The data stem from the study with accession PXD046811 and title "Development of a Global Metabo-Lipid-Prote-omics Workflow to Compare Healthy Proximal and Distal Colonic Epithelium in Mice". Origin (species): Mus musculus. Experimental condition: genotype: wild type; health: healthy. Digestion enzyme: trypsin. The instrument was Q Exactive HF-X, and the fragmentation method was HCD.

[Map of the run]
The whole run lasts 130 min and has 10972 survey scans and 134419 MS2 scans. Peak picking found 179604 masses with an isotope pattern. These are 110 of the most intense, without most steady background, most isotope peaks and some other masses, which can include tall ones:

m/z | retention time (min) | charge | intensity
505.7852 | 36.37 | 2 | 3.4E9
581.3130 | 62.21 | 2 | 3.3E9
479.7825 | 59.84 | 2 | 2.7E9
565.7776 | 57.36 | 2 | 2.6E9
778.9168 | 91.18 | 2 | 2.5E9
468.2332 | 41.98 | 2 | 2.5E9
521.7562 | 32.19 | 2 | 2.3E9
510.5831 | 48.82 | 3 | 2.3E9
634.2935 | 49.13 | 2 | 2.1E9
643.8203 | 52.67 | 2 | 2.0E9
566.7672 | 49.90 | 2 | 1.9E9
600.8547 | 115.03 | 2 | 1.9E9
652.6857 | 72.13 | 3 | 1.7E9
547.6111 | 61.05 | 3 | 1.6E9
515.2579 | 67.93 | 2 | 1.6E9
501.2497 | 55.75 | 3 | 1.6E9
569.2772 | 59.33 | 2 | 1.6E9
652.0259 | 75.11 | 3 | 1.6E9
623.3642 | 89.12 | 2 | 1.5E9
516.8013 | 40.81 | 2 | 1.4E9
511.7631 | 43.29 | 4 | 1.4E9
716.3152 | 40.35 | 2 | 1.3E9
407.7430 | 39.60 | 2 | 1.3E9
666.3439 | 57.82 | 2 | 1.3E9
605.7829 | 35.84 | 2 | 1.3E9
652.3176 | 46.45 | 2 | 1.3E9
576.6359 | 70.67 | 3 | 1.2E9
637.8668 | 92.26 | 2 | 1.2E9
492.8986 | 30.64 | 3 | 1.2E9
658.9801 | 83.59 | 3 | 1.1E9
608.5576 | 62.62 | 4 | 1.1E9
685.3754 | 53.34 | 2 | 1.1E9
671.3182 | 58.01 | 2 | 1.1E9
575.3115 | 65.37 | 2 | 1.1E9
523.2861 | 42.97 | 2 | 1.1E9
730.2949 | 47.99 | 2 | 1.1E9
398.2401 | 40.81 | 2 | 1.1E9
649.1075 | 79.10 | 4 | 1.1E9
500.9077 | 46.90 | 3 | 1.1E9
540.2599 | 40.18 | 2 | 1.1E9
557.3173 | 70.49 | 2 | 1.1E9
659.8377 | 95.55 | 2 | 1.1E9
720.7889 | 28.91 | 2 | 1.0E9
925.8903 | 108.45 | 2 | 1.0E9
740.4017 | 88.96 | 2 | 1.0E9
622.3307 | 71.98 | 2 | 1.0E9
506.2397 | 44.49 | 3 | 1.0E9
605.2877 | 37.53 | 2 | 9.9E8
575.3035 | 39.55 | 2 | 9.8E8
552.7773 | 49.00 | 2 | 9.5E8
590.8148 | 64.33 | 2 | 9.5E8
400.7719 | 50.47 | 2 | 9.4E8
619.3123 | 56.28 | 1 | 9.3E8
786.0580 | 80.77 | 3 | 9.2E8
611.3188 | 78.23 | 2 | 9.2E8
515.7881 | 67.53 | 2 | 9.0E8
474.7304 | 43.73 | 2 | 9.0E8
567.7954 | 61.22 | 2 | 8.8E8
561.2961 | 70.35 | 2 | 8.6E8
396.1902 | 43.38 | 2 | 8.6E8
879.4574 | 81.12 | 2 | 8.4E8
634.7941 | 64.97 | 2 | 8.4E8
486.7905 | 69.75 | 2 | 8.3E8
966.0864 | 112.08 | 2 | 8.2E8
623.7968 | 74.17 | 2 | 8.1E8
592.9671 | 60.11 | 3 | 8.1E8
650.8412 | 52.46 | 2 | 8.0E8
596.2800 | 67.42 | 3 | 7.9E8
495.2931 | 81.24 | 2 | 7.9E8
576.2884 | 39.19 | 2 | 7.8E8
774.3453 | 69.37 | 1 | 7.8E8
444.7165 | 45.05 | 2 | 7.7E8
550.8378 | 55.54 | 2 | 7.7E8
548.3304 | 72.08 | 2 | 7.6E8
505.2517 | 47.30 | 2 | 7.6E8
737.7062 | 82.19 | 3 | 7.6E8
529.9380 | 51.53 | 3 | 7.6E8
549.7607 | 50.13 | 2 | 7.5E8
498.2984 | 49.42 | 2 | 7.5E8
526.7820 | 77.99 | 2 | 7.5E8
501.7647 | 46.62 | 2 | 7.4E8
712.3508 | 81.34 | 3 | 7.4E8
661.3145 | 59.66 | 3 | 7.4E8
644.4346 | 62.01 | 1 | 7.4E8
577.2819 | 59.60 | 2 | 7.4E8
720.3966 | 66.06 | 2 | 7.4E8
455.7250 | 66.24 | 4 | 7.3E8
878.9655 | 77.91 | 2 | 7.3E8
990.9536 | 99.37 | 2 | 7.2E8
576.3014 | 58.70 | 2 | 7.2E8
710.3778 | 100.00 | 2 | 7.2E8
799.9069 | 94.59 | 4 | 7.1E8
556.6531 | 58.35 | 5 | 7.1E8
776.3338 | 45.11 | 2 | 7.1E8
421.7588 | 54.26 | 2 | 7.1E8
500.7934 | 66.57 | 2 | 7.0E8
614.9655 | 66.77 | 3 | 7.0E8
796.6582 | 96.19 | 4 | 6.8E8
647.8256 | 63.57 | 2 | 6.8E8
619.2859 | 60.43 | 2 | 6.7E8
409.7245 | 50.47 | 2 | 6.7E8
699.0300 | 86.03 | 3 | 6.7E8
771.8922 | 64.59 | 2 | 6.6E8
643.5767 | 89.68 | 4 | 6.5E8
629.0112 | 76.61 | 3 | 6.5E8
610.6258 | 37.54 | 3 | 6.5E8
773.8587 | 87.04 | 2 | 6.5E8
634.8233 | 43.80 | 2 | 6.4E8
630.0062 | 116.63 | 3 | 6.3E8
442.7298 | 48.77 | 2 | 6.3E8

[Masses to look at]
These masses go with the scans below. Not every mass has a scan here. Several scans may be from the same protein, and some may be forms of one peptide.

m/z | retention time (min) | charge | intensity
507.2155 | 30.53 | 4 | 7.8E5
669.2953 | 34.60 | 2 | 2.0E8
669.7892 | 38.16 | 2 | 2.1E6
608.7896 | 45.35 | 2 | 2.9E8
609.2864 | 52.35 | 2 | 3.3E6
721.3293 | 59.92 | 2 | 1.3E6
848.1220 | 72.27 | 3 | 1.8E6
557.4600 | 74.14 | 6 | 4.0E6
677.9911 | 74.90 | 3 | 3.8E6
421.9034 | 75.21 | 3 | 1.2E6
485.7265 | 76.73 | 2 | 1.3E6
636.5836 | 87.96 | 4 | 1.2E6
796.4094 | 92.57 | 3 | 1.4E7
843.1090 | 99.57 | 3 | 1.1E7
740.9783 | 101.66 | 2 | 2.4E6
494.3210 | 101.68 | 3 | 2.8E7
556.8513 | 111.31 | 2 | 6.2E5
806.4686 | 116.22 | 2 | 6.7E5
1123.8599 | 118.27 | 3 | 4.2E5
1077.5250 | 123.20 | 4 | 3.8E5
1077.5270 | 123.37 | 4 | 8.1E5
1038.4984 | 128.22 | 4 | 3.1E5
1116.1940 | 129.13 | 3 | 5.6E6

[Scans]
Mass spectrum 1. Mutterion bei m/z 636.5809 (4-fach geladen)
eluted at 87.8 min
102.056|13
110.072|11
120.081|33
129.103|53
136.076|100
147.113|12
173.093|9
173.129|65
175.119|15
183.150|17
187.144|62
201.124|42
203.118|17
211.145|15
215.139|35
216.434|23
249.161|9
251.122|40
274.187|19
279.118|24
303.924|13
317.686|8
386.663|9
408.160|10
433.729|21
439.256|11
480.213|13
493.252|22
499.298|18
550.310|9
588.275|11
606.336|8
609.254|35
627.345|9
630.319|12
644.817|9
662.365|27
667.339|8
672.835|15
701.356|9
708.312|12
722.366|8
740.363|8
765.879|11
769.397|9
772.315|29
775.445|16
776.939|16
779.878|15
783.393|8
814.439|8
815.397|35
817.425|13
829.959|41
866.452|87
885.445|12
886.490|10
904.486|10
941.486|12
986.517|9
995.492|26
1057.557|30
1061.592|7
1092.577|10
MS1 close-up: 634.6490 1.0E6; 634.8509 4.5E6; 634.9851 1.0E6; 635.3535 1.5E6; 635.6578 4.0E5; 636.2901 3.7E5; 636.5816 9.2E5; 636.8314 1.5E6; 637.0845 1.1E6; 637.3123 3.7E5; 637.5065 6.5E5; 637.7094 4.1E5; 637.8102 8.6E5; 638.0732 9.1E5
Match: RIQTYLESTKPIIDLYEEM[+15.9949]GK
Chance of being right: 0.99
Source protein: UMP-CMP kinase (Cmpk1, Q9DBP5)
Ion assignments:
  136.08 imm Y
  129.10 y(1)-H2O+
  829.96 b(14)++
  609.25 y(5)+
  772.32 y(6)+
  662.37 b(5)+
  499.30 b(4)+
  775.45 b(6)+
  480.21 y(4)+
  102.06 imm E
  941.49 y(16)++
  147.11 y(1)+
  439.26 int. PIID
  1092.58 b(9)+
  886.49 b(15)++
  904.49 b(7)+
  386.66 y(6)++

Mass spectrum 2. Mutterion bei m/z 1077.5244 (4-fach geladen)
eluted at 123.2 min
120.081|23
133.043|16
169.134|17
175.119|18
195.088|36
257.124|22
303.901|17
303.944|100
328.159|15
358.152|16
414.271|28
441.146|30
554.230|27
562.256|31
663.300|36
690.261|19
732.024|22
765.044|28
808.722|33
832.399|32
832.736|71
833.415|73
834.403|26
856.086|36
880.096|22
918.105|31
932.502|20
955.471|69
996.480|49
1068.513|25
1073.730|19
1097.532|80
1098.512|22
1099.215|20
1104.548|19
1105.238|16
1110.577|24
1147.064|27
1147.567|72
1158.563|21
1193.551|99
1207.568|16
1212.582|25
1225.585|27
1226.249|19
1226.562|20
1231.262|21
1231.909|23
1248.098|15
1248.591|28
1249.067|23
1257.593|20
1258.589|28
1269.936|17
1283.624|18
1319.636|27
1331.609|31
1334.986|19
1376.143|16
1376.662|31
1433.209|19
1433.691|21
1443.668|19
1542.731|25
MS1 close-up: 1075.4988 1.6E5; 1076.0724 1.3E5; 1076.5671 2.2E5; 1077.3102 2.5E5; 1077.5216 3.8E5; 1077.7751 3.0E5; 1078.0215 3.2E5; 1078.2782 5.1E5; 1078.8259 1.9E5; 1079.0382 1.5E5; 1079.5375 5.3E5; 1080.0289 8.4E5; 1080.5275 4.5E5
Match: RC[+57.0215]PHPLTFDVNNTLHLDYVMAAANLFAQTYGLTGSQDR
Chance of being right: 0.90
Source protein: Ubiquitin-like modifier-activating enzyme 1 (Uba1, Q02053)
Ion assignments:
  1097.53 y(10)+
  833.42 y(8)+
  1147.57 b(19)++ M+1
  832.74 b(21)+++ M+1
  955.47 b(25)+++
  996.48 y(9)+
  663.30 y(6)+
  856.09 b(22)+++
  808.72 b(20)+++
  832.40 b(21)+++
  562.26 y(5)+
  765.04 b(19)+++
  1248.59 b(21)++ M+1
  1147.06 b(19)++
  1225.59 y(11)+
  1319.64 b(11)-H2O+
  1542.73 y(28)++
  1212.58 b(20)++
  120.08 imm F
  257.12 int. AAN
  732.02 b(18)+++
  1433.69 b(12)-H2O+
  1104.55 b(29)+++
  1443.67 y(13)+
  175.12 y(1)+
  1283.62 b(22)++
  1207.57 y(11)-H2O+
  1376.14 b(24)++
  133.04 imm C(cam)
  1248.10 b(21)++
  328.16 int. VNN

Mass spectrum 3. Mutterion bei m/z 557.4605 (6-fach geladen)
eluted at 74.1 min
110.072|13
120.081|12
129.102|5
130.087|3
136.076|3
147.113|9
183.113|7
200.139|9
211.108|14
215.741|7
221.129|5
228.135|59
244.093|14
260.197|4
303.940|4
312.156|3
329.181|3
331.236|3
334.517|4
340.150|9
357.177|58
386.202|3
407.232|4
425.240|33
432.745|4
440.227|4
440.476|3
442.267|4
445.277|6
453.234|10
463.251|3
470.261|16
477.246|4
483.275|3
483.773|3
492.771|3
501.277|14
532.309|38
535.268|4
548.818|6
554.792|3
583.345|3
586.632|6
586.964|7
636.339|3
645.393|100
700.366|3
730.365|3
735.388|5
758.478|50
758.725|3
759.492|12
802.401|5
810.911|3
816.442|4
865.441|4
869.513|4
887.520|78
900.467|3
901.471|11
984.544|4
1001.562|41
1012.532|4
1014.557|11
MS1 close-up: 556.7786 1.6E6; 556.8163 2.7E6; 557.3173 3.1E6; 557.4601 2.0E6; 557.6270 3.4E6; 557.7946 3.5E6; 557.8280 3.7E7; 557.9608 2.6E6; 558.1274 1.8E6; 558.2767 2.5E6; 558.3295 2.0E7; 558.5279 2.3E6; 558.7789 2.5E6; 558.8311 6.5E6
Match: YSRPAQLHIGFQALHQFC[+57.0215]ALHNQPPRPR
Chance of being right: 0.90
Source protein: Ubiquitin-like modifier-activating enzyme 1 (Uba1, Q02053)
Ion assignments:
  501.28 y(8)++
  110.07 imm H
  120.08 imm F
  586.96 y(14)+++ M+1
  586.63 y(14)+++
  735.39 b(13)++
  802.40 y(13)-NH3++
  477.25 b(8)++
  432.75 y(7)++
  816.44 b(7)+
  334.52 y(8)+++
  136.08 imm Y
  810.91 y(13)++
  758.73 y(19)+++

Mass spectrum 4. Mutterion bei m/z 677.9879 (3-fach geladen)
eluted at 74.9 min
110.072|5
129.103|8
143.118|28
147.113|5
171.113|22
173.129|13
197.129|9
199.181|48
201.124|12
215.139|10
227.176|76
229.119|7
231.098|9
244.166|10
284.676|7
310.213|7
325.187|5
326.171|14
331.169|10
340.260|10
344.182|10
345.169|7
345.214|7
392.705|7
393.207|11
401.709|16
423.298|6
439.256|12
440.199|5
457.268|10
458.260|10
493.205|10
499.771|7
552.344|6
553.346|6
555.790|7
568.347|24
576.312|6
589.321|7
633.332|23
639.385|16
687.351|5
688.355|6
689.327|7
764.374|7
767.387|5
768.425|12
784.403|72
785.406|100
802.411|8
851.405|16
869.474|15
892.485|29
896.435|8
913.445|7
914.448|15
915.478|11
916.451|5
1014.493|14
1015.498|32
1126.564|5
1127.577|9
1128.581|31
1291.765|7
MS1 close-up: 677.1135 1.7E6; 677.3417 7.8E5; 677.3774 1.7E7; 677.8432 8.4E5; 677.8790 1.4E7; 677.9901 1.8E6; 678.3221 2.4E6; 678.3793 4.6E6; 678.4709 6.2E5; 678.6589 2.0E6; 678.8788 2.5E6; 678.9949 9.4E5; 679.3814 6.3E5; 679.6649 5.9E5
Match: DAPAFHNLDTVSMGSVSQR
Chance of being right: 0.60
Source protein: Predicted gene 3336 (Gm3336, J3QMQ6), if the peptide is right
Ion assignments:
  633.33 y(6)+
  851.41 y(8)+
  914.45 y(17)-H2O++
  764.37 y(7)+
  576.31 y(5)+
  110.07 imm H

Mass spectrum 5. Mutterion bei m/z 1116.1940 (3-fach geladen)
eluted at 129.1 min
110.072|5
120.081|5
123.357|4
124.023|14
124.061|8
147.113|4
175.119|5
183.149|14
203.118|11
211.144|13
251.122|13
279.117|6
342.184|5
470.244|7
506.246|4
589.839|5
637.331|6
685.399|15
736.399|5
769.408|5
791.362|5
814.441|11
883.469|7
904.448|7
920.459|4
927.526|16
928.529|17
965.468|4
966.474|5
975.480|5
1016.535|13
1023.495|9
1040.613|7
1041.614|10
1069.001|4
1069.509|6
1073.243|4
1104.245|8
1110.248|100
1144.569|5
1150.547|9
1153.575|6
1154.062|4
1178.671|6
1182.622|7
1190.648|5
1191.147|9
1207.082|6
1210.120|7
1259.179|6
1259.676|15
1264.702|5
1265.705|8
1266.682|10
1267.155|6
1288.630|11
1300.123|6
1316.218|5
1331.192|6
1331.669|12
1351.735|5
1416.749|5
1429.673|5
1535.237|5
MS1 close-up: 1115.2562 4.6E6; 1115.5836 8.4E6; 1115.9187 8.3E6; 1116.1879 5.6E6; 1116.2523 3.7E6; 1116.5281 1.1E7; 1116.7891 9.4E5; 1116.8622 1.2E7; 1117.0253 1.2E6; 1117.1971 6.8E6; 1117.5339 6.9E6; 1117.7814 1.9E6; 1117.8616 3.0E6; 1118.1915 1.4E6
Match: FMPIMQWLYFDALEC[+57.0215]LPEDKEALTEEK
Chance of being right: 0.90
Source protein: Ubiquitin-like modifier-activating enzyme 1 (Uba1, Q02053)
Ion assignments:
  251.12 a(2)+
  1288.63 y(11)+
  1023.50 y(25)+++
  1150.55 y(19)++
  279.12 b(2)+
  1069.51 y(18)++ M+1
  1300.12 y(21)++
  1207.08 y(20)++
  120.08 imm F
  1429.67 y(23)++
  1069.00 y(18)++
  506.25 y(4)+
  147.11 y(1)+

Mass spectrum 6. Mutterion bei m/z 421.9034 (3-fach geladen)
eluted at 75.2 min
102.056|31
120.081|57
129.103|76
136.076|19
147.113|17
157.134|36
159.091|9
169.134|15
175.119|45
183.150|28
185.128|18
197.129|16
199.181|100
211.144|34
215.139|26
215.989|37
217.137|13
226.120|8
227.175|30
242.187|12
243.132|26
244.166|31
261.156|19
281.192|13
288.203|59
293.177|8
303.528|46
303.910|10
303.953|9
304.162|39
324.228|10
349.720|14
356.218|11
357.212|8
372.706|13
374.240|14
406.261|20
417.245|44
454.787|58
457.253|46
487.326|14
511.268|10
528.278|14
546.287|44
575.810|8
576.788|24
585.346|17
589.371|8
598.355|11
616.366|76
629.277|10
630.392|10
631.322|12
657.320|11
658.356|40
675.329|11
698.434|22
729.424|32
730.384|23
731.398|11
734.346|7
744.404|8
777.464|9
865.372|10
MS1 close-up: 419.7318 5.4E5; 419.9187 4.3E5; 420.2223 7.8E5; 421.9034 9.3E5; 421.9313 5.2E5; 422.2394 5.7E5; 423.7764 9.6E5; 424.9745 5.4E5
Match: LKLSFEEIER
Chance of being right: 0.99
Source protein: Nexilin (Nexn, Q7TPW1)
Ion assignments:
  120.08 imm F
  175.12 y(1)+
  546.29 y(4)+
  417.25 y(3)+
  304.16 y(2)+
  102.06 imm E
  169.13 b(3)-H2O++
  528.28 y(4)-H2O+
  242.19 b(2)+
  675.33 y(5)+
  657.32 y(5)-H2O+
  575.81 y(9)++
  589.37 b(5)+
Probably co-isolated: ELLPLIKPQGR, charge 3, m/z 421.93; its peaks: b(2)+ 243.13, b(3)+ 356.22, y(4)+ 457.25, y(5)+ 585.35, y(6)+ 698.43

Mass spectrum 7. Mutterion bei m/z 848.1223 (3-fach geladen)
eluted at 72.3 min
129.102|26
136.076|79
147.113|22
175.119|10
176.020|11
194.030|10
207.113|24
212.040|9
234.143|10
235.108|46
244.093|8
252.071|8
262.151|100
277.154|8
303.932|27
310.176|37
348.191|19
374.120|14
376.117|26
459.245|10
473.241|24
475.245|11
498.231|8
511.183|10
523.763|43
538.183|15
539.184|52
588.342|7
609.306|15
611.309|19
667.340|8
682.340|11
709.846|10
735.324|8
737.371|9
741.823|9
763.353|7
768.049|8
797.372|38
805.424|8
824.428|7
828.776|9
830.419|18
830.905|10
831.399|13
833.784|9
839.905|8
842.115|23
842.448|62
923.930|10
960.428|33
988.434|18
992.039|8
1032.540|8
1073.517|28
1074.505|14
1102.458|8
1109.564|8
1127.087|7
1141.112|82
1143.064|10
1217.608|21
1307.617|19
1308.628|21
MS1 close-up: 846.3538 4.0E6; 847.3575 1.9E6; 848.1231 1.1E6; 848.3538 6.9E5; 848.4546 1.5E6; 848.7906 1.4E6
Match: unidentified

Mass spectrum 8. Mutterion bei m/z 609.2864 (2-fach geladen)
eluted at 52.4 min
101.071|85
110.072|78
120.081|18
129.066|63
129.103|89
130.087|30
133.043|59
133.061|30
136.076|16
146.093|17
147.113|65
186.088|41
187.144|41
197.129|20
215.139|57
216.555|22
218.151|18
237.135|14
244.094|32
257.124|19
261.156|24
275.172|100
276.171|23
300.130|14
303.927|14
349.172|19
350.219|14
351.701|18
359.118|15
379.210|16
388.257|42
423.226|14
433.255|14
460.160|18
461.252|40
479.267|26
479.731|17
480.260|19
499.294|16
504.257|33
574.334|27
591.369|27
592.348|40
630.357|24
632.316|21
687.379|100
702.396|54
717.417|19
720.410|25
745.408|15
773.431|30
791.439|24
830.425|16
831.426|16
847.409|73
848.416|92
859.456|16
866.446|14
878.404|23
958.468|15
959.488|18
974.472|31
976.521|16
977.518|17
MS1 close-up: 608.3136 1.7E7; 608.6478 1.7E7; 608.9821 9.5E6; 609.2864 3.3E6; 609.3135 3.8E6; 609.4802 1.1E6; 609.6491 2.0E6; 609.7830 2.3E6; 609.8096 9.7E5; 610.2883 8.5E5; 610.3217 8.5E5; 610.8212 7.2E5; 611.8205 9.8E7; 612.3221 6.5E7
Match: N[+0.9840]QDNLQGWNK
Chance of being right: 0.55
Other candidates: NQ[+0.9840]DNLQGWNK (confidence 0.30)
Source protein: UMP-CMP kinase (Cmpk1, Q9DBP5)
Ion assignments for the leading candidate:
  129.10 y(1)-H2O+
  101.07 imm Q
  147.11 y(1)+
  504.26 y(4)+
  244.09 b(2)+
  974.47 y(8)+
  130.09 y(1)-NH3+
  261.16 y(2)+
  632.32 y(5)+
  745.41 y(6)+
  359.12 b(3)+

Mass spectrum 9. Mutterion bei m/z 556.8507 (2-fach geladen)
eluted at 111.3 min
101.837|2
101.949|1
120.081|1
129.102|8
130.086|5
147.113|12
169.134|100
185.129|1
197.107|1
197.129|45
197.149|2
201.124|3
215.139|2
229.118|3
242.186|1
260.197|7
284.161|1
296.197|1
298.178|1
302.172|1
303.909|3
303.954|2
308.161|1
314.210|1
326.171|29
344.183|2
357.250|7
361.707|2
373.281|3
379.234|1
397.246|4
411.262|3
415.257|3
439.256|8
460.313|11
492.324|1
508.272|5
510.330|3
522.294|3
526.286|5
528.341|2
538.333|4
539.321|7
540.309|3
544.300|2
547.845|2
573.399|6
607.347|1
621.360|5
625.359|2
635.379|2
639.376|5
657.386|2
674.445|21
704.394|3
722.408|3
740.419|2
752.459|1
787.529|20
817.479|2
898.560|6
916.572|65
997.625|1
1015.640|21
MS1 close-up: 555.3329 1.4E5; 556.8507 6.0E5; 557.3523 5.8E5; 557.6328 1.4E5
Match: PVEITISLLK
Chance of being right: 0.99
Source protein: UMP-CMP kinase (Cmpk1, Q9DBP5)
Ion assignments:
  169.13 a(2)+
  916.57 y(8)+
  197.13 b(2)+
  326.17 b(3)+
  1015.64 y(9)+
  674.45 y(6)+
  787.53 y(7)+
  147.11 y(1)+
  460.31 y(4)+
  129.10 y(1)-H2O+
  439.26 b(4)+
  260.20 y(2)+
  573.40 y(5)+
  898.56 y(8)-H2O+
  130.09 y(1)-NH3+
  522.29 b(5)-H2O+
  722.41 b(7)-H2O+
  373.28 y(3)+
  411.26 a(4)+
  229.12 int. VE
  201.12 int. IS
  415.26 int. ITIS
  215.14 int. IT
  740.42 b(7)+
  635.38 b(6)-H2O+
  344.18 int. EIT
  547.85 parent-H2O++
  302.17 int. TIS
  242.19 y(2)-H2O+
  308.16 b(3)-H2O+
  284.16 int. TIS-H2O
  314.21 int. ISL
  296.20 int. ISL-H2O
  298.18 a(3)+
  997.63 y(9)-H2O+

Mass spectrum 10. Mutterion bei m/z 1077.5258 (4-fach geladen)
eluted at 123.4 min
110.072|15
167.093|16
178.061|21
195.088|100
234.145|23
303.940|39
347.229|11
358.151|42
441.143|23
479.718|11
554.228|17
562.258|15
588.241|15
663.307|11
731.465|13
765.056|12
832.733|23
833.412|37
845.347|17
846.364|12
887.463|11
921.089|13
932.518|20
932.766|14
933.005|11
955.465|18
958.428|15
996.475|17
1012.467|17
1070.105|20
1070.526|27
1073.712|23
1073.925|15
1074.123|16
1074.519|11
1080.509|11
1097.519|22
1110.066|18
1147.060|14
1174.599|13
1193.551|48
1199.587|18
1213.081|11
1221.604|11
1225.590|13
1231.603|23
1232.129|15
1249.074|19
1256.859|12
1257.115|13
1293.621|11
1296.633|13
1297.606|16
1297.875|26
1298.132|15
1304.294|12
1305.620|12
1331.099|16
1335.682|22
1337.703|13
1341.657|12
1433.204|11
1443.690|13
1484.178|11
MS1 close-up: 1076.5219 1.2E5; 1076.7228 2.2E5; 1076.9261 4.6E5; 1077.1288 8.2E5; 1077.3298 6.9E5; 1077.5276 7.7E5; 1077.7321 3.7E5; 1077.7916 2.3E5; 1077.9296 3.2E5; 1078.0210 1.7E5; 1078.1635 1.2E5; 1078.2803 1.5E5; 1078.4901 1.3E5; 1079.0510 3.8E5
The same precursor as scan 2 and at about the same time. The peaks in common include scan 2's b(25)+++, y(5)+, y(6)+, y(8)+, y(9)+, y(10)+, y(11)+ and y(13)+.
Match: RC[+57.0215]PHPLTFDVNNTLHLDYVMAAANLFAQTYGLTGSQDR
Chance of being right: 0.60
Source protein: Ubiquitin-like modifier-activating enzyme 1 (Uba1, Q02053), if the peptide is right
Ion assignments:
  833.41 y(8)+
  1097.52 y(10)+
  955.47 b(25)+++
  996.48 y(9)+
  562.26 y(5)+
  110.07 imm H
  1147.06 b(19)++
  1296.63 y(12)+
  1225.59 y(11)+
  1443.69 y(13)+
  765.06 b(19)+++
  663.31 y(6)+
  1080.51 y(10)-NH3+

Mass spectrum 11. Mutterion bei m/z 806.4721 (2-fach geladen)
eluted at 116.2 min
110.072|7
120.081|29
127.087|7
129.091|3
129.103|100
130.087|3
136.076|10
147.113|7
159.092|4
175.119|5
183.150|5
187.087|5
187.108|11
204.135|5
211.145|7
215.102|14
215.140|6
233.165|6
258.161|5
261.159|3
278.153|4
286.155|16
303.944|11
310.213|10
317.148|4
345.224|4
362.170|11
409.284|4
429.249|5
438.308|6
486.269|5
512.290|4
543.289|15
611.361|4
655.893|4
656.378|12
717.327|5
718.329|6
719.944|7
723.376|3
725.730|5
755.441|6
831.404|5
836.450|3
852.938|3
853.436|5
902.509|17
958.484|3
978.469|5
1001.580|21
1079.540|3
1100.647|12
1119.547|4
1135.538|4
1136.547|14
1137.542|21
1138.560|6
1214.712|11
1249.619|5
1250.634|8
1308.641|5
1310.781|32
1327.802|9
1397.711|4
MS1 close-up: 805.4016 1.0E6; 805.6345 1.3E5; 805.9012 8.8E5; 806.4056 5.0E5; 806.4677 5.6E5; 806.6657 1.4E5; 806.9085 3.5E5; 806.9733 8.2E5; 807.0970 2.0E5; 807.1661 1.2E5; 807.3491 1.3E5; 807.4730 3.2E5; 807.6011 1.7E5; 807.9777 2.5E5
Match: [+42.0106]-MKPLVVFVLGGPGAGK
Chance of being right: 0.99
Source protein: UMP-CMP kinase (Cmpk1, Q9DBP5)
Ion assignments:
  129.10 y(1)-H2O+
  1310.78 y(14)+
  120.08 imm F
  1001.58 y(11)+
  902.51 y(10)+
  543.29 y(7)+
  1100.65 y(12)+
  656.38 y(8)+
  187.11 y(2)-NH3+
  310.21 int. PLV
  719.94 y(15)++
  147.11 y(1)+
  438.31 int. KPLV
  755.44 y(9)+
  486.27 y(6)+
  429.25 y(5)+
  204.14 y(2)+
  409.28 int. PLVV
  655.89 y(14)++
  611.36 b(5)+
  512.29 b(4)+
  130.09 y(1)-NH3+

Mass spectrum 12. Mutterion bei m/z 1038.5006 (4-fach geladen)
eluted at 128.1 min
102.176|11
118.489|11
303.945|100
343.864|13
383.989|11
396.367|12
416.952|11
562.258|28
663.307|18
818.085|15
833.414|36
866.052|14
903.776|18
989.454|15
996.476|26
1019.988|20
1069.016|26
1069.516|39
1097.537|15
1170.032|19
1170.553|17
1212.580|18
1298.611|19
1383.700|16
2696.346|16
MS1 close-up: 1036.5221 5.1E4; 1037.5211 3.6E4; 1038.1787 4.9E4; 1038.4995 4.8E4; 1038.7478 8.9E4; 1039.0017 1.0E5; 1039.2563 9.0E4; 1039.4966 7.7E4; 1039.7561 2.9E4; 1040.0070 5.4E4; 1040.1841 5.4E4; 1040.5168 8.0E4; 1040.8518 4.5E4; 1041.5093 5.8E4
Relative to scan 2, this peptide measures about 156.10 Da lighter. Recurring here: that scan's y(5)+, y(6)+, y(8)+ and y(9)+. Moved by the same mass, divided by the ion's charge: that scan's b(19)++ to 1069.02 (b(18)++ here).
Match: C[+57.0215]PHPLTFDVNNTLHLDYVMAAANLFAQTYGLTGSQDR
Chance of being right: 0.60
Source protein: Ubiquitin-like modifier-activating enzyme 1 (Uba1, Q02053), if the peptide is right
Ion assignments:
  1069.52 b(18)++ M+1
  833.41 y(8)+
  562.26 y(5)+
  1069.02 b(18)++
  996.48 y(9)+
  663.31 y(6)+

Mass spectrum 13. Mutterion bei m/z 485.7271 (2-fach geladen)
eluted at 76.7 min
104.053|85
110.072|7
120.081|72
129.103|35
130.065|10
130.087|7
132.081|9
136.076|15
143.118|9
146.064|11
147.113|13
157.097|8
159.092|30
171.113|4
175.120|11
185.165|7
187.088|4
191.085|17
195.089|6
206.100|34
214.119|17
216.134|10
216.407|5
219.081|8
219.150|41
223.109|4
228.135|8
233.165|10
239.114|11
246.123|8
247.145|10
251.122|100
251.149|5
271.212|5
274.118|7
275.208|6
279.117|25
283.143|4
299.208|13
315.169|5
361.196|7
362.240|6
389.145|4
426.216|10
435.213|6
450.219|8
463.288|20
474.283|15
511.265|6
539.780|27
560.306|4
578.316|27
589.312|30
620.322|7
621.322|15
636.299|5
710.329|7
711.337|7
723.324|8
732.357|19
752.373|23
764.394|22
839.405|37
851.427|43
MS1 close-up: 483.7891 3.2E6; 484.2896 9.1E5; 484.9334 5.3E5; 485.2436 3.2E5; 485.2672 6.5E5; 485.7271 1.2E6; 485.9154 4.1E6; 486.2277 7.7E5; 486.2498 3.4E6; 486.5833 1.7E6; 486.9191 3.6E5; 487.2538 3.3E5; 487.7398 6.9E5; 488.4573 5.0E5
Match: MSYDLWR
Chance of being right: 0.99
Source protein: Vacuolar protein sorting-associated protein 33B (Vps33b, P59016)
Ion assignments:
  104.05 imm M
  839.41 y(6)+
  159.09 imm W
  589.31 y(4)+
  752.37 y(5)+
  191.09 a(2)+
  474.28 y(3)+
  136.08 imm Y
  175.12 y(1)+
  219.08 b(2)+
  361.20 y(2)+
Probably co-isolated: MFVGGLSWDTSKK, charge 3, m/z 485.91; its peaks: y(1)+ 147.11, y(2)+ 275.21, b(2)+ 279.12, y(3)+ 362.24, y(4)+ 463.29, y(5)+ 578.32, y(6)+ 764.39, y(7)+ 851.43

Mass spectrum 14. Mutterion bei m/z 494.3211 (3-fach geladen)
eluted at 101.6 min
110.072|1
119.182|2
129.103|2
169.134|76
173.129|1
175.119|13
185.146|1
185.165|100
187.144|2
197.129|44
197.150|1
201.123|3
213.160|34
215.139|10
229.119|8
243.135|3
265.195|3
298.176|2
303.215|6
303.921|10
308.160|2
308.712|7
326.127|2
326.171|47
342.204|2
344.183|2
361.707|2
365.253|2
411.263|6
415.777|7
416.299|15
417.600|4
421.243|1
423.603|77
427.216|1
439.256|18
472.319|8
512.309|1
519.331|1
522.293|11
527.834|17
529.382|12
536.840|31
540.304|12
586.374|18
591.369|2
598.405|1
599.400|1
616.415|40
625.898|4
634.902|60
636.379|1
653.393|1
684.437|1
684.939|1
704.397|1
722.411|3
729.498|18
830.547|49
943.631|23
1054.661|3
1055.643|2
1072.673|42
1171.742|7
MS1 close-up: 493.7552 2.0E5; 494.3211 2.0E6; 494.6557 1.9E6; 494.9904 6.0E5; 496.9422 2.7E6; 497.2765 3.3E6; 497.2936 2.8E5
Match: IVPVEITISLLKR
Chance of being right: 0.99
Source protein: UMP-CMP kinase (Cmpk1, Q9DBP5)
Ion assignments:
  185.17 a(2)+
  423.60 y(11)+++
  169.13 int. VP-CO
  634.90 y(11)++
  830.55 y(7)+
  326.17 int. PVE
  197.13 int. VP
  1072.67 y(9)+
  616.42 y(5)+
  213.16 b(2)+
  536.84 y(9)++
  943.63 y(8)+
  729.50 y(6)+
  586.37 y(10)++
  439.26 int. PVEI
  527.83 y(9)-H2O++
  416.30 y(3)+
  175.12 y(1)+
  540.30 int. PVEIT
  529.38 y(4)+
  215.14 int. IT
  472.32 y(8)++
  229.12 int. VE
  415.78 y(7)++
  308.71 y(5)++
  1171.74 y(10)+
  303.22 y(2)+
  625.90 y(11)-H2O++
  201.12 int. IS
  243.14 int. EI
  1054.66 y(9)-H2O+
  265.20 y(4)++
  344.18 int. EIT
  187.14 int. IT-CO
  342.20 int. VEI
  365.25 y(6)++
  1055.64 y(9)-NH3+
  308.16 int. PVE-H2O
  598.41 y(5)-H2O+
  173.13 int. IS-CO
  684.94 y(12)++ M+1
  684.44 y(12)++

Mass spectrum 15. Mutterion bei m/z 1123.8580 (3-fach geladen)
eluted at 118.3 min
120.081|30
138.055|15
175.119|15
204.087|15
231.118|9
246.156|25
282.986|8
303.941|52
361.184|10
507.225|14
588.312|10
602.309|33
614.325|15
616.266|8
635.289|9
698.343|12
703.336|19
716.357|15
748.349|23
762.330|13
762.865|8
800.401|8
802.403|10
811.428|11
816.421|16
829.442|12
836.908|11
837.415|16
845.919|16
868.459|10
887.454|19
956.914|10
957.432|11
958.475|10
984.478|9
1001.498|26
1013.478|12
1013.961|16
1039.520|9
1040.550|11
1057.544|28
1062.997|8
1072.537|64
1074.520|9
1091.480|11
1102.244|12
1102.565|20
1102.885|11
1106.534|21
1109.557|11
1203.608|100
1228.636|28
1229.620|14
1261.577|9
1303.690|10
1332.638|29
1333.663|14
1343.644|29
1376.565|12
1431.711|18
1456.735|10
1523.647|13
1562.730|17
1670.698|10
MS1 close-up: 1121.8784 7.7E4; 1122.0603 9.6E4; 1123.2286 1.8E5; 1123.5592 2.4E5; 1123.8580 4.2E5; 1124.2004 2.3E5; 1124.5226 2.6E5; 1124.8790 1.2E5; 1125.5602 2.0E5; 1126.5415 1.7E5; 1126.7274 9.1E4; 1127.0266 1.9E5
Match: VGPDTERIYDDDFFQNLDGVANALDNIDAR as its M+1 isotope
Chance of being right: 0.50
Other candidates: VGPDTERIYDDDFFQN[+0.9840]LDGVANALDNIDAR (confidence 0.30); VGPDTERIYDDDFFQ[+0.9840]NLDGVANALDNIDAR (confidence 0.05)
Source protein: Ubiquitin-like modifier-activating enzyme 1 (Uba1, Q02053)
Ion assignments for the leading candidate:
  1072.54 y(10)+
  120.08 imm F
  1343.64 y(13)+
  1228.64 y(12)+
  1001.50 y(9)+
  246.16 y(2)+
  887.45 y(8)+
  703.34 y(6)+
  816.42 y(7)+
  175.12 y(1)+
  762.33 b(13)++
  1523.65 b(13)+
  1013.48 b(17)++
  361.18 y(3)+
  956.91 b(16)++
  1456.74 y(14)+
  868.46 b(8)+
  588.31 y(5)+
  984.48 y(9)-NH3+
  1261.58 b(11)+

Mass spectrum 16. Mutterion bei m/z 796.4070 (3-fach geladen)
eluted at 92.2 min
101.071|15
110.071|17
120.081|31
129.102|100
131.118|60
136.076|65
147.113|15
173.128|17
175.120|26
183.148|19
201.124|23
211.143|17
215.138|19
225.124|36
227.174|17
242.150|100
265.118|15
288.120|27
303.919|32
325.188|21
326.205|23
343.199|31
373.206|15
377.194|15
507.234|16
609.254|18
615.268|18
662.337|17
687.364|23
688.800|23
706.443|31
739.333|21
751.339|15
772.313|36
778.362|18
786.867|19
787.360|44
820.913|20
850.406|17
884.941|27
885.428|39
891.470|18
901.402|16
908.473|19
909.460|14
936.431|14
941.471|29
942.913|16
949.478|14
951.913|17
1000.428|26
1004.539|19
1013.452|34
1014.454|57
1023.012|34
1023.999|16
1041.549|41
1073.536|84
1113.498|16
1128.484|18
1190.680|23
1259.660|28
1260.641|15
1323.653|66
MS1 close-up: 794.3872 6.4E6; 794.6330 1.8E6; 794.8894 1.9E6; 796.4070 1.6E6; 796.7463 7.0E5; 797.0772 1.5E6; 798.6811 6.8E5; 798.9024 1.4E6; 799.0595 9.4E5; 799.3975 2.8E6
Relative to scan 1, the neutral mass is about 156.10 Da lighter. Recurring here: scan 1's y(1)+, y(5)+, y(6)+ and y(16)++. Moved by the same mass: that scan's b(4)+ to 343.20 (b(3)+ here).
Match: IQTYLESTKPIIDLYEEM[+15.9949]GK
Chance of being right: 0.99
Source protein: UMP-CMP kinase (Cmpk1, Q9DBP5)
Ion assignments:
  129.10 y(1)-H2O+
  242.15 b(2)+
  1073.54 y(18)++
  1323.65 y(11)+
  136.08 imm Y
  772.31 y(6)+
  225.12 b(2)-NH3+
  1023.01 y(17)++
  343.20 b(3)+
  941.47 y(16)++
  1259.66 y(11)-CH4SO+
  884.94 y(15)++
  1000.43 y(8)+
  325.19 b(3)-H2O+
  609.25 y(5)+
  662.34 y(11)++
  1113.50 y(9)+
  101.07 imm Q
  147.11 y(1)+
  936.43 y(8)-CH4SO+

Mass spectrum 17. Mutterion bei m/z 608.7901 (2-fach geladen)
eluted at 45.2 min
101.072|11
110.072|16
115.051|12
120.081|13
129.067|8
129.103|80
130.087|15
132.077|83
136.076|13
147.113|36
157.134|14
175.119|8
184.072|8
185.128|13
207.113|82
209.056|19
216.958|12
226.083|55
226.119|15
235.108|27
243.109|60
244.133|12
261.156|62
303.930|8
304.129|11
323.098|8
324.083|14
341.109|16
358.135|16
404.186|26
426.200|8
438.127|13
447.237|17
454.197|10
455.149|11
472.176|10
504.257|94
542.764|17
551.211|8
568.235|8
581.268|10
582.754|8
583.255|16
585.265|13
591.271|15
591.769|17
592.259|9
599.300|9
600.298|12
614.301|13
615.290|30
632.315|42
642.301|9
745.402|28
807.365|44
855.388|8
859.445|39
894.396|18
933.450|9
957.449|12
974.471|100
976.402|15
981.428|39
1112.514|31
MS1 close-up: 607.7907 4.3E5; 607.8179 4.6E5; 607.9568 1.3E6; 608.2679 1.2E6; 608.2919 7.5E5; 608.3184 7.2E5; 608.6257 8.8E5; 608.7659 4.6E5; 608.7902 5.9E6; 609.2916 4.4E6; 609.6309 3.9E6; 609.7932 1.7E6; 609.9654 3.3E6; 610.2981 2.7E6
Match: NQDNLQGWNK
Chance of being right: 0.99
Source protein: UMP-CMP kinase (Cmpk1, Q9DBP5)
Ion assignments:
  974.47 y(8)+
  504.26 y(4)+
  129.10 y(1)-H2O+
  261.16 y(2)+
  243.11 b(2)+
  226.08 b(2)-NH3+
  632.32 y(5)+
  859.45 y(7)+
  147.11 y(1)+
  615.29 y(5)-NH3+
  745.40 y(6)+
  542.76 y(9)-H2O++
  447.24 y(3)+
  341.11 b(3)-NH3+
  358.14 b(3)+
  130.09 y(1)-NH3+
  585.27 b(5)+
  244.13 y(2)-NH3+
  957.45 y(8)-NH3+
  101.07 imm Q
  455.15 b(4)-NH3+
  472.18 b(4)+
  568.24 b(5)-NH3+

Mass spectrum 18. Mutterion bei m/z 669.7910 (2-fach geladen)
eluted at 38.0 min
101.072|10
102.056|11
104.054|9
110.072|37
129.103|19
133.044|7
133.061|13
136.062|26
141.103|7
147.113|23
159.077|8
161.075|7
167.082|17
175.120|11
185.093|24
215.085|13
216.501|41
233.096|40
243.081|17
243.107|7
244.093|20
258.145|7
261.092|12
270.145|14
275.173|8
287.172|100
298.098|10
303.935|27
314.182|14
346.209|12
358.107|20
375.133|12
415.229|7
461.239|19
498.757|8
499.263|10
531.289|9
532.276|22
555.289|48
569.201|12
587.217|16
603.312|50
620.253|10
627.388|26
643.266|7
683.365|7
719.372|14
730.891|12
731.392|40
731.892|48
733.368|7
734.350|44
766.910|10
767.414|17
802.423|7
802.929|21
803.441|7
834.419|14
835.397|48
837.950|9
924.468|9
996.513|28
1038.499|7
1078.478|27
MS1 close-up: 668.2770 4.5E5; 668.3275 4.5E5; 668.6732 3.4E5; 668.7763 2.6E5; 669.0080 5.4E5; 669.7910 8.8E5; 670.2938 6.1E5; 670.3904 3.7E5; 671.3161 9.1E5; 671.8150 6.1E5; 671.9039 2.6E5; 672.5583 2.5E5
Match: EMDQTMAAN[+0.9840]AQK
Chance of being right: 0.99
Source protein: UMP-CMP kinase (Cmpk1, Q9DBP5)
Ion assignments:
  603.31 y(6)+
  835.40 y(8)+
  734.35 y(7)+
  233.10 a(2)+
  1078.48 y(10)+
  147.11 y(1)+
  532.28 y(5)+
  358.11 b(3)-H2O+
  129.10 y(1)-H2O+
  461.24 y(4)+
  243.08 b(2)-H2O+
  587.22 b(5)-H2O+
  261.09 b(2)+
  375.13 int. MDQ
  346.21 y(3)+
  102.06 a(1)+
  101.07 imm Q
  104.05 imm M
  275.17 y(2)+
  258.15 y(2)-NH3+

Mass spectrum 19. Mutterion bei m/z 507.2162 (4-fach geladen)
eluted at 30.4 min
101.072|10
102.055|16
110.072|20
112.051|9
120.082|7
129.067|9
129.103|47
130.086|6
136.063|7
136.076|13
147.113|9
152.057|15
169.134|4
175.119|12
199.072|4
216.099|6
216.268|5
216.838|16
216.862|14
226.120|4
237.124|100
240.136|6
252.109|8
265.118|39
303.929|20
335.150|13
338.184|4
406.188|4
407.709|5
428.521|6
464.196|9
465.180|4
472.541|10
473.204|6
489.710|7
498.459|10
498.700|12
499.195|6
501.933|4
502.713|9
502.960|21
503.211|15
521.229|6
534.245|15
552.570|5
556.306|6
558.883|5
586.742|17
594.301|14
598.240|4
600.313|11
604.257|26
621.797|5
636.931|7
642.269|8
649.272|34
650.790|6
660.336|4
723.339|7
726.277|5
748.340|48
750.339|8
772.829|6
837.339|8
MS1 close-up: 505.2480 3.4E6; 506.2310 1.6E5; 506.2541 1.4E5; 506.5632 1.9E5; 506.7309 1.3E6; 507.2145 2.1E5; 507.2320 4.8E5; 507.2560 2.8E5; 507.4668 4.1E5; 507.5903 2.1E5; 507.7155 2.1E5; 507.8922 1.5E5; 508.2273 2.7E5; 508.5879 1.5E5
Match: TNHEEDKMRYEEEC[+57.0215]R
Chance of being right: 0.99
Source protein: Nexilin (Nexn, Q7TPW1)
Ion assignments:
  604.26 y(13)+++
  502.96 parent-NH3++++
  110.07 imm H
  586.74 y(8)++
  102.06 imm E
  503.21 parent-NH3++++ M+1
  136.08 imm Y
  335.15 y(2)+
  175.12 y(1)+
  472.54 y(10)+++
  464.20 y(3)+
  502.71 parent-H2O++++
  642.27 y(14)+++
  837.34 y(12)++
  521.23 y(7)++
  216.10 b(2)+
  650.79 y(9)++
  772.83 y(11)++
  726.28 b(6)+
  465.18 b(4)-NH3+
  199.07 b(2)-NH3+
Probably co-isolated: TYVDQAC[+57.0215]R, charge 2, m/z 506.73; its peaks: b(2)+ 265.12, y(3)+ 406.19, y(4)+ 534.25, y(5)+ 649.27, y(6)+ 748.34

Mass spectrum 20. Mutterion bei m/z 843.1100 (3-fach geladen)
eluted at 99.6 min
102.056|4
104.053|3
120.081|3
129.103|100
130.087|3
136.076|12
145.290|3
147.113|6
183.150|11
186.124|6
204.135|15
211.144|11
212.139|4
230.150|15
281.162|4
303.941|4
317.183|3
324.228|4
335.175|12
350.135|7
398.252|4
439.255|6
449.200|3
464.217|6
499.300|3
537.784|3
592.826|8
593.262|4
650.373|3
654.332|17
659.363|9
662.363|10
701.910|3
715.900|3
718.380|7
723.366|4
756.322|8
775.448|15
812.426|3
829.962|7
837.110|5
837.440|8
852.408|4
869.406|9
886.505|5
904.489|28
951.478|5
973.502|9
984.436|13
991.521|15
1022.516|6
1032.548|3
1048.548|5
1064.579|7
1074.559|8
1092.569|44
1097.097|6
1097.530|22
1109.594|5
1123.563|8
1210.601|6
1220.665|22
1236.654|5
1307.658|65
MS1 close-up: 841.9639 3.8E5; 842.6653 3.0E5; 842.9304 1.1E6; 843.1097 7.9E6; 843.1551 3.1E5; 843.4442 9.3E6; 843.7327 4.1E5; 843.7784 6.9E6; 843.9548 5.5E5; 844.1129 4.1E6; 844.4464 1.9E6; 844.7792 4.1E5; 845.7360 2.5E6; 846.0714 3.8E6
Against scan 1, the neutral mass is about 15.99 Da lighter. Recurring here: scan 1's b(4)+, b(5)+, b(6)+, b(7)+, b(9)+, b(14)++, b(15)++ and y(1)+. Moved by the same mass: that scan's y(4)+ to 464.22, y(5)+ to 593.26, y(6)+ to 756.32.
Match: RIQTYLESTKPIIDLYEEMGK
Chance of being right: 0.99
Source protein: UMP-CMP kinase (Cmpk1, Q9DBP5)
Ion assignments:
  129.10 y(1)-H2O+
  1307.66 y(11)+
  1092.57 b(9)+
  904.49 b(7)+
  1220.67 b(10)+
  1097.53 y(9)+
  654.33 y(11)++
  991.52 b(8)+
  204.14 y(2)+
  230.15 int. TK
  775.45 b(6)+
  984.44 y(8)+
  136.08 imm Y
  335.18 y(3)+
  183.15 int. PI-CO
  211.14 int. PI
  662.36 b(5)+
  659.36 b(11)++
  869.41 y(7)+
  756.32 y(6)+
  837.44 parent-NH3+++
  1074.56 b(9)-H2O+
  829.96 b(14)++
  718.38 y(12)++
  1064.58 a(9)+
  147.11 y(1)+
  439.26 int. PIID
  464.22 y(4)+
  186.12 y(2)-H2O+
  1210.60 y(10)+
  886.51 b(15)++
  837.11 parent-H2O+++
  102.06 imm E
  324.23 int. PII
  398.25 b(3)+
  212.14 int. TK-H2O
  593.26 y(5)+
  130.09 y(1)-NH3+
  1032.55 b(17)++
  317.18 int. STK
  537.78 b(9)-H2O++
  499.30 b(4)+
  715.90 b(12)++
  812.43 y(14)++
  104.05 imm M

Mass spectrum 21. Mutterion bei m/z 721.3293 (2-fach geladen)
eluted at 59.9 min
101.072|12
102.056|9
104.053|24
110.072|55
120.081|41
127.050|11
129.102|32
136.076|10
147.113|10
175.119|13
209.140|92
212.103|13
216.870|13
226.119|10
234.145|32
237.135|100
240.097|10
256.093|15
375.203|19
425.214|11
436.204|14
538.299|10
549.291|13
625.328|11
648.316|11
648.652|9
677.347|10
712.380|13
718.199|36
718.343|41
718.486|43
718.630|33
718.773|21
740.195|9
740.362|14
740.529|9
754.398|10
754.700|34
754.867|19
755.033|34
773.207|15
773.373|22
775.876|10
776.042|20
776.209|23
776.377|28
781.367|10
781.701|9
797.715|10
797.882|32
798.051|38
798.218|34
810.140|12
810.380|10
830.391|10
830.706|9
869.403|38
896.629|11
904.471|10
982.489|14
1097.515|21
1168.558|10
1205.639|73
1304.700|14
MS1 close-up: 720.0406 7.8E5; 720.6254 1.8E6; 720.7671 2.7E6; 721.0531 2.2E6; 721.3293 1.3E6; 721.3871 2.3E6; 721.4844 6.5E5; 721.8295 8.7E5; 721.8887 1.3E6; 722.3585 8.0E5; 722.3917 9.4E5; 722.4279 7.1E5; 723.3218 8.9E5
Match: GSEADIDESLYSR
Chance of being right: 0.90
Source protein: Ubiquitin-like modifier-activating enzyme 1 (Uba1, Q02053)
Ion assignments:
  869.40 y(7)+
  1097.52 y(9)+
  256.09 b(3)-H2O+
  982.49 y(8)+
  175.12 y(1)+
  625.33 y(5)+
  127.05 b(2)-H2O+
  425.21 y(3)+
  1168.56 y(10)+
  538.30 y(4)+
  136.08 imm Y
  102.06 imm E

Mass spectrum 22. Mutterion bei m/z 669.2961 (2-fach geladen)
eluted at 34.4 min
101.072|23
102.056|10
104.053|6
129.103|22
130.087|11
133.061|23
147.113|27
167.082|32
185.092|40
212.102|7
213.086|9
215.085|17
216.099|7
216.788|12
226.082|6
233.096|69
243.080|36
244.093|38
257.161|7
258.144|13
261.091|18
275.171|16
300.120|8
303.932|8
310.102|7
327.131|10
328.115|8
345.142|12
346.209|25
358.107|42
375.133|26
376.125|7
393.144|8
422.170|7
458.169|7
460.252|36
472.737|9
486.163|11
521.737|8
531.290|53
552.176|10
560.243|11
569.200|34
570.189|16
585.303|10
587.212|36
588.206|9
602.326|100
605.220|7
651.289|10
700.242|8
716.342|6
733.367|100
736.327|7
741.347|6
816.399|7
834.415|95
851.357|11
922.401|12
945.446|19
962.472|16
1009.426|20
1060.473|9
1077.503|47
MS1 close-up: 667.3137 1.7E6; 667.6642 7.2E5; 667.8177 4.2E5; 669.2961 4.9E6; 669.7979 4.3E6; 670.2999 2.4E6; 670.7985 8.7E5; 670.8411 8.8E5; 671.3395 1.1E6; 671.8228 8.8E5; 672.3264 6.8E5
Against scan 18, the neutral mass is about 0.99 Da lighter. Recurring here: scan 18's b(2)+, y(1)+, y(2)+ and y(3)+. Moved by the same mass: scan 18's y(4)+ to 460.25, y(5)+ to 531.29, y(6)+ to 602.33, y(7)+ to 733.37, y(8)+ to 834.42.
Match: EMDQTMAANAQK
Chance of being right: 0.99
Source protein: UMP-CMP kinase (Cmpk1, Q9DBP5)
Ion assignments:
  602.33 y(6)+
  733.37 y(7)+
  834.42 y(8)+
  233.10 a(2)+
  531.29 y(5)+
  1077.50 y(10)+
  358.11 b(3)-H2O+
  244.09 int. DQ
  460.25 y(4)+
  243.08 b(2)-H2O+
  587.21 b(5)-H2O+
  147.11 y(1)+
  375.13 int. MDQ
  346.21 y(3)+
  101.07 imm Q
  129.10 y(1)-H2O+
  945.45 y(9)-NH3+
  261.09 b(2)+
  275.17 y(2)+
  962.47 y(9)+
  258.14 y(2)-NH3+
  345.14 int. DQT
  486.16 b(4)-H2O+
  130.09 y(1)-NH3+
  585.30 y(6)-NH3+
  327.13 int. DQT-H2O
  102.06 a(1)+
  472.74 y(9)-H2O++
  1060.47 y(10)-NH3+
  216.10 int. DQ-CO
  605.22 b(5)+
  816.40 y(8)-H2O+
  257.16 y(2)-H2O+
  716.34 y(7)-NH3+
  104.05 imm M

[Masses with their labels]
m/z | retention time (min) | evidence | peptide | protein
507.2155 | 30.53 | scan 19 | TNHEEDKMRYEEEC[+57.0215]R | Nexn
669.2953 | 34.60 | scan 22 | EMDQTMAANAQK | Cmpk1
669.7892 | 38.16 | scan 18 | EMDQTMAAN[+0.9840]AQK | Cmpk1
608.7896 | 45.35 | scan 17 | NQDNLQGWNK | Cmpk1
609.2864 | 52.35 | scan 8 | N[+0.9840]QDNLQGWNK (site uncertain) | Cmpk1
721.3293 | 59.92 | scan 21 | GSEADIDESLYSR | Uba1
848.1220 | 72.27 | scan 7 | unlabelled | -
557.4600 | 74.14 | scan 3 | YSRPAQLHIGFQALHQFC[+57.0215]ALHNQPPRPR | Uba1
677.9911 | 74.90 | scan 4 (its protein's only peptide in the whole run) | DAPAFHNLDTVSMGSVSQR (uncertain) | Predicted gene 3336 (J3QMQ6), if the peptide is right (rests on one peptide)
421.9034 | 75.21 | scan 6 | LKLSFEEIER | Nexn
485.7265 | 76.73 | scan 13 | MSYDLWR | Vps33b
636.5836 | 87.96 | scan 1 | RIQTYLESTKPIIDLYEEM[+15.9949]GK | Cmpk1
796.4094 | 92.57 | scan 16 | IQTYLESTKPIIDLYEEM[+15.9949]GK | Cmpk1
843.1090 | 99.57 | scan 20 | RIQTYLESTKPIIDLYEEMGK | Cmpk1
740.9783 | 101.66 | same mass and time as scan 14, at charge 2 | IVPVEITISLLKR | Cmpk1
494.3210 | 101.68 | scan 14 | IVPVEITISLLKR | Cmpk1
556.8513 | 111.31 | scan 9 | PVEITISLLK | Cmpk1
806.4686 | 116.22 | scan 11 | [+42.0106]-MKPLVVFVLGGPGAGK | Cmpk1
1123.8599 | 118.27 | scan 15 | VGPDTERIYDDDFFQNLDGVANALDNIDAR as its M+1 isotope (modification uncertain) | Uba1
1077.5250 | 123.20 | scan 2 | RC[+57.0215]PHPLTFDVNNTLHLDYVMAAANLFAQTYGLTGSQDR | Uba1
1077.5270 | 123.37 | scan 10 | RC[+57.0215]PHPLTFDVNNTLHLDYVMAAANLFAQTYGLTGSQDR (uncertain) | Uba1, if the peptide is right
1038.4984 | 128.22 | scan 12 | C[+57.0215]PHPLTFDVNNTLHLDYVMAAANLFAQTYGLTGSQDR (uncertain) | Uba1, if the peptide is right
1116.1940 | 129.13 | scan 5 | FMPIMQWLYFDALEC[+57.0215]LPEDKEALTEEK | Uba1

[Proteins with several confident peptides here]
- Scans 1, 8, 9, 11, 14, 16, 17, 18, 20 and 22: 7 peptides of UMP-CMP kinase (Cmpk1, Q9DBP5). These scans cover residues 1-16, 62-86, 97-106 and 151-171 of its 196 residues.
- Scans 2, 3, 5, 15 and 21: 5 peptides of Ubiquitin-like modifier-activating enzyme 1 (Uba1, Q02053). These scans cover residues 45-57, 323-350, 417-443, 552-581 and 747-784 of its 1058 residues. Scans 10 and 12 may belong here too.
- Scans 6 and 19: 2 peptides of Nexilin (Nexn, Q7TPW1). These scans cover residues 136-150 and 241-250 of its 607 residues.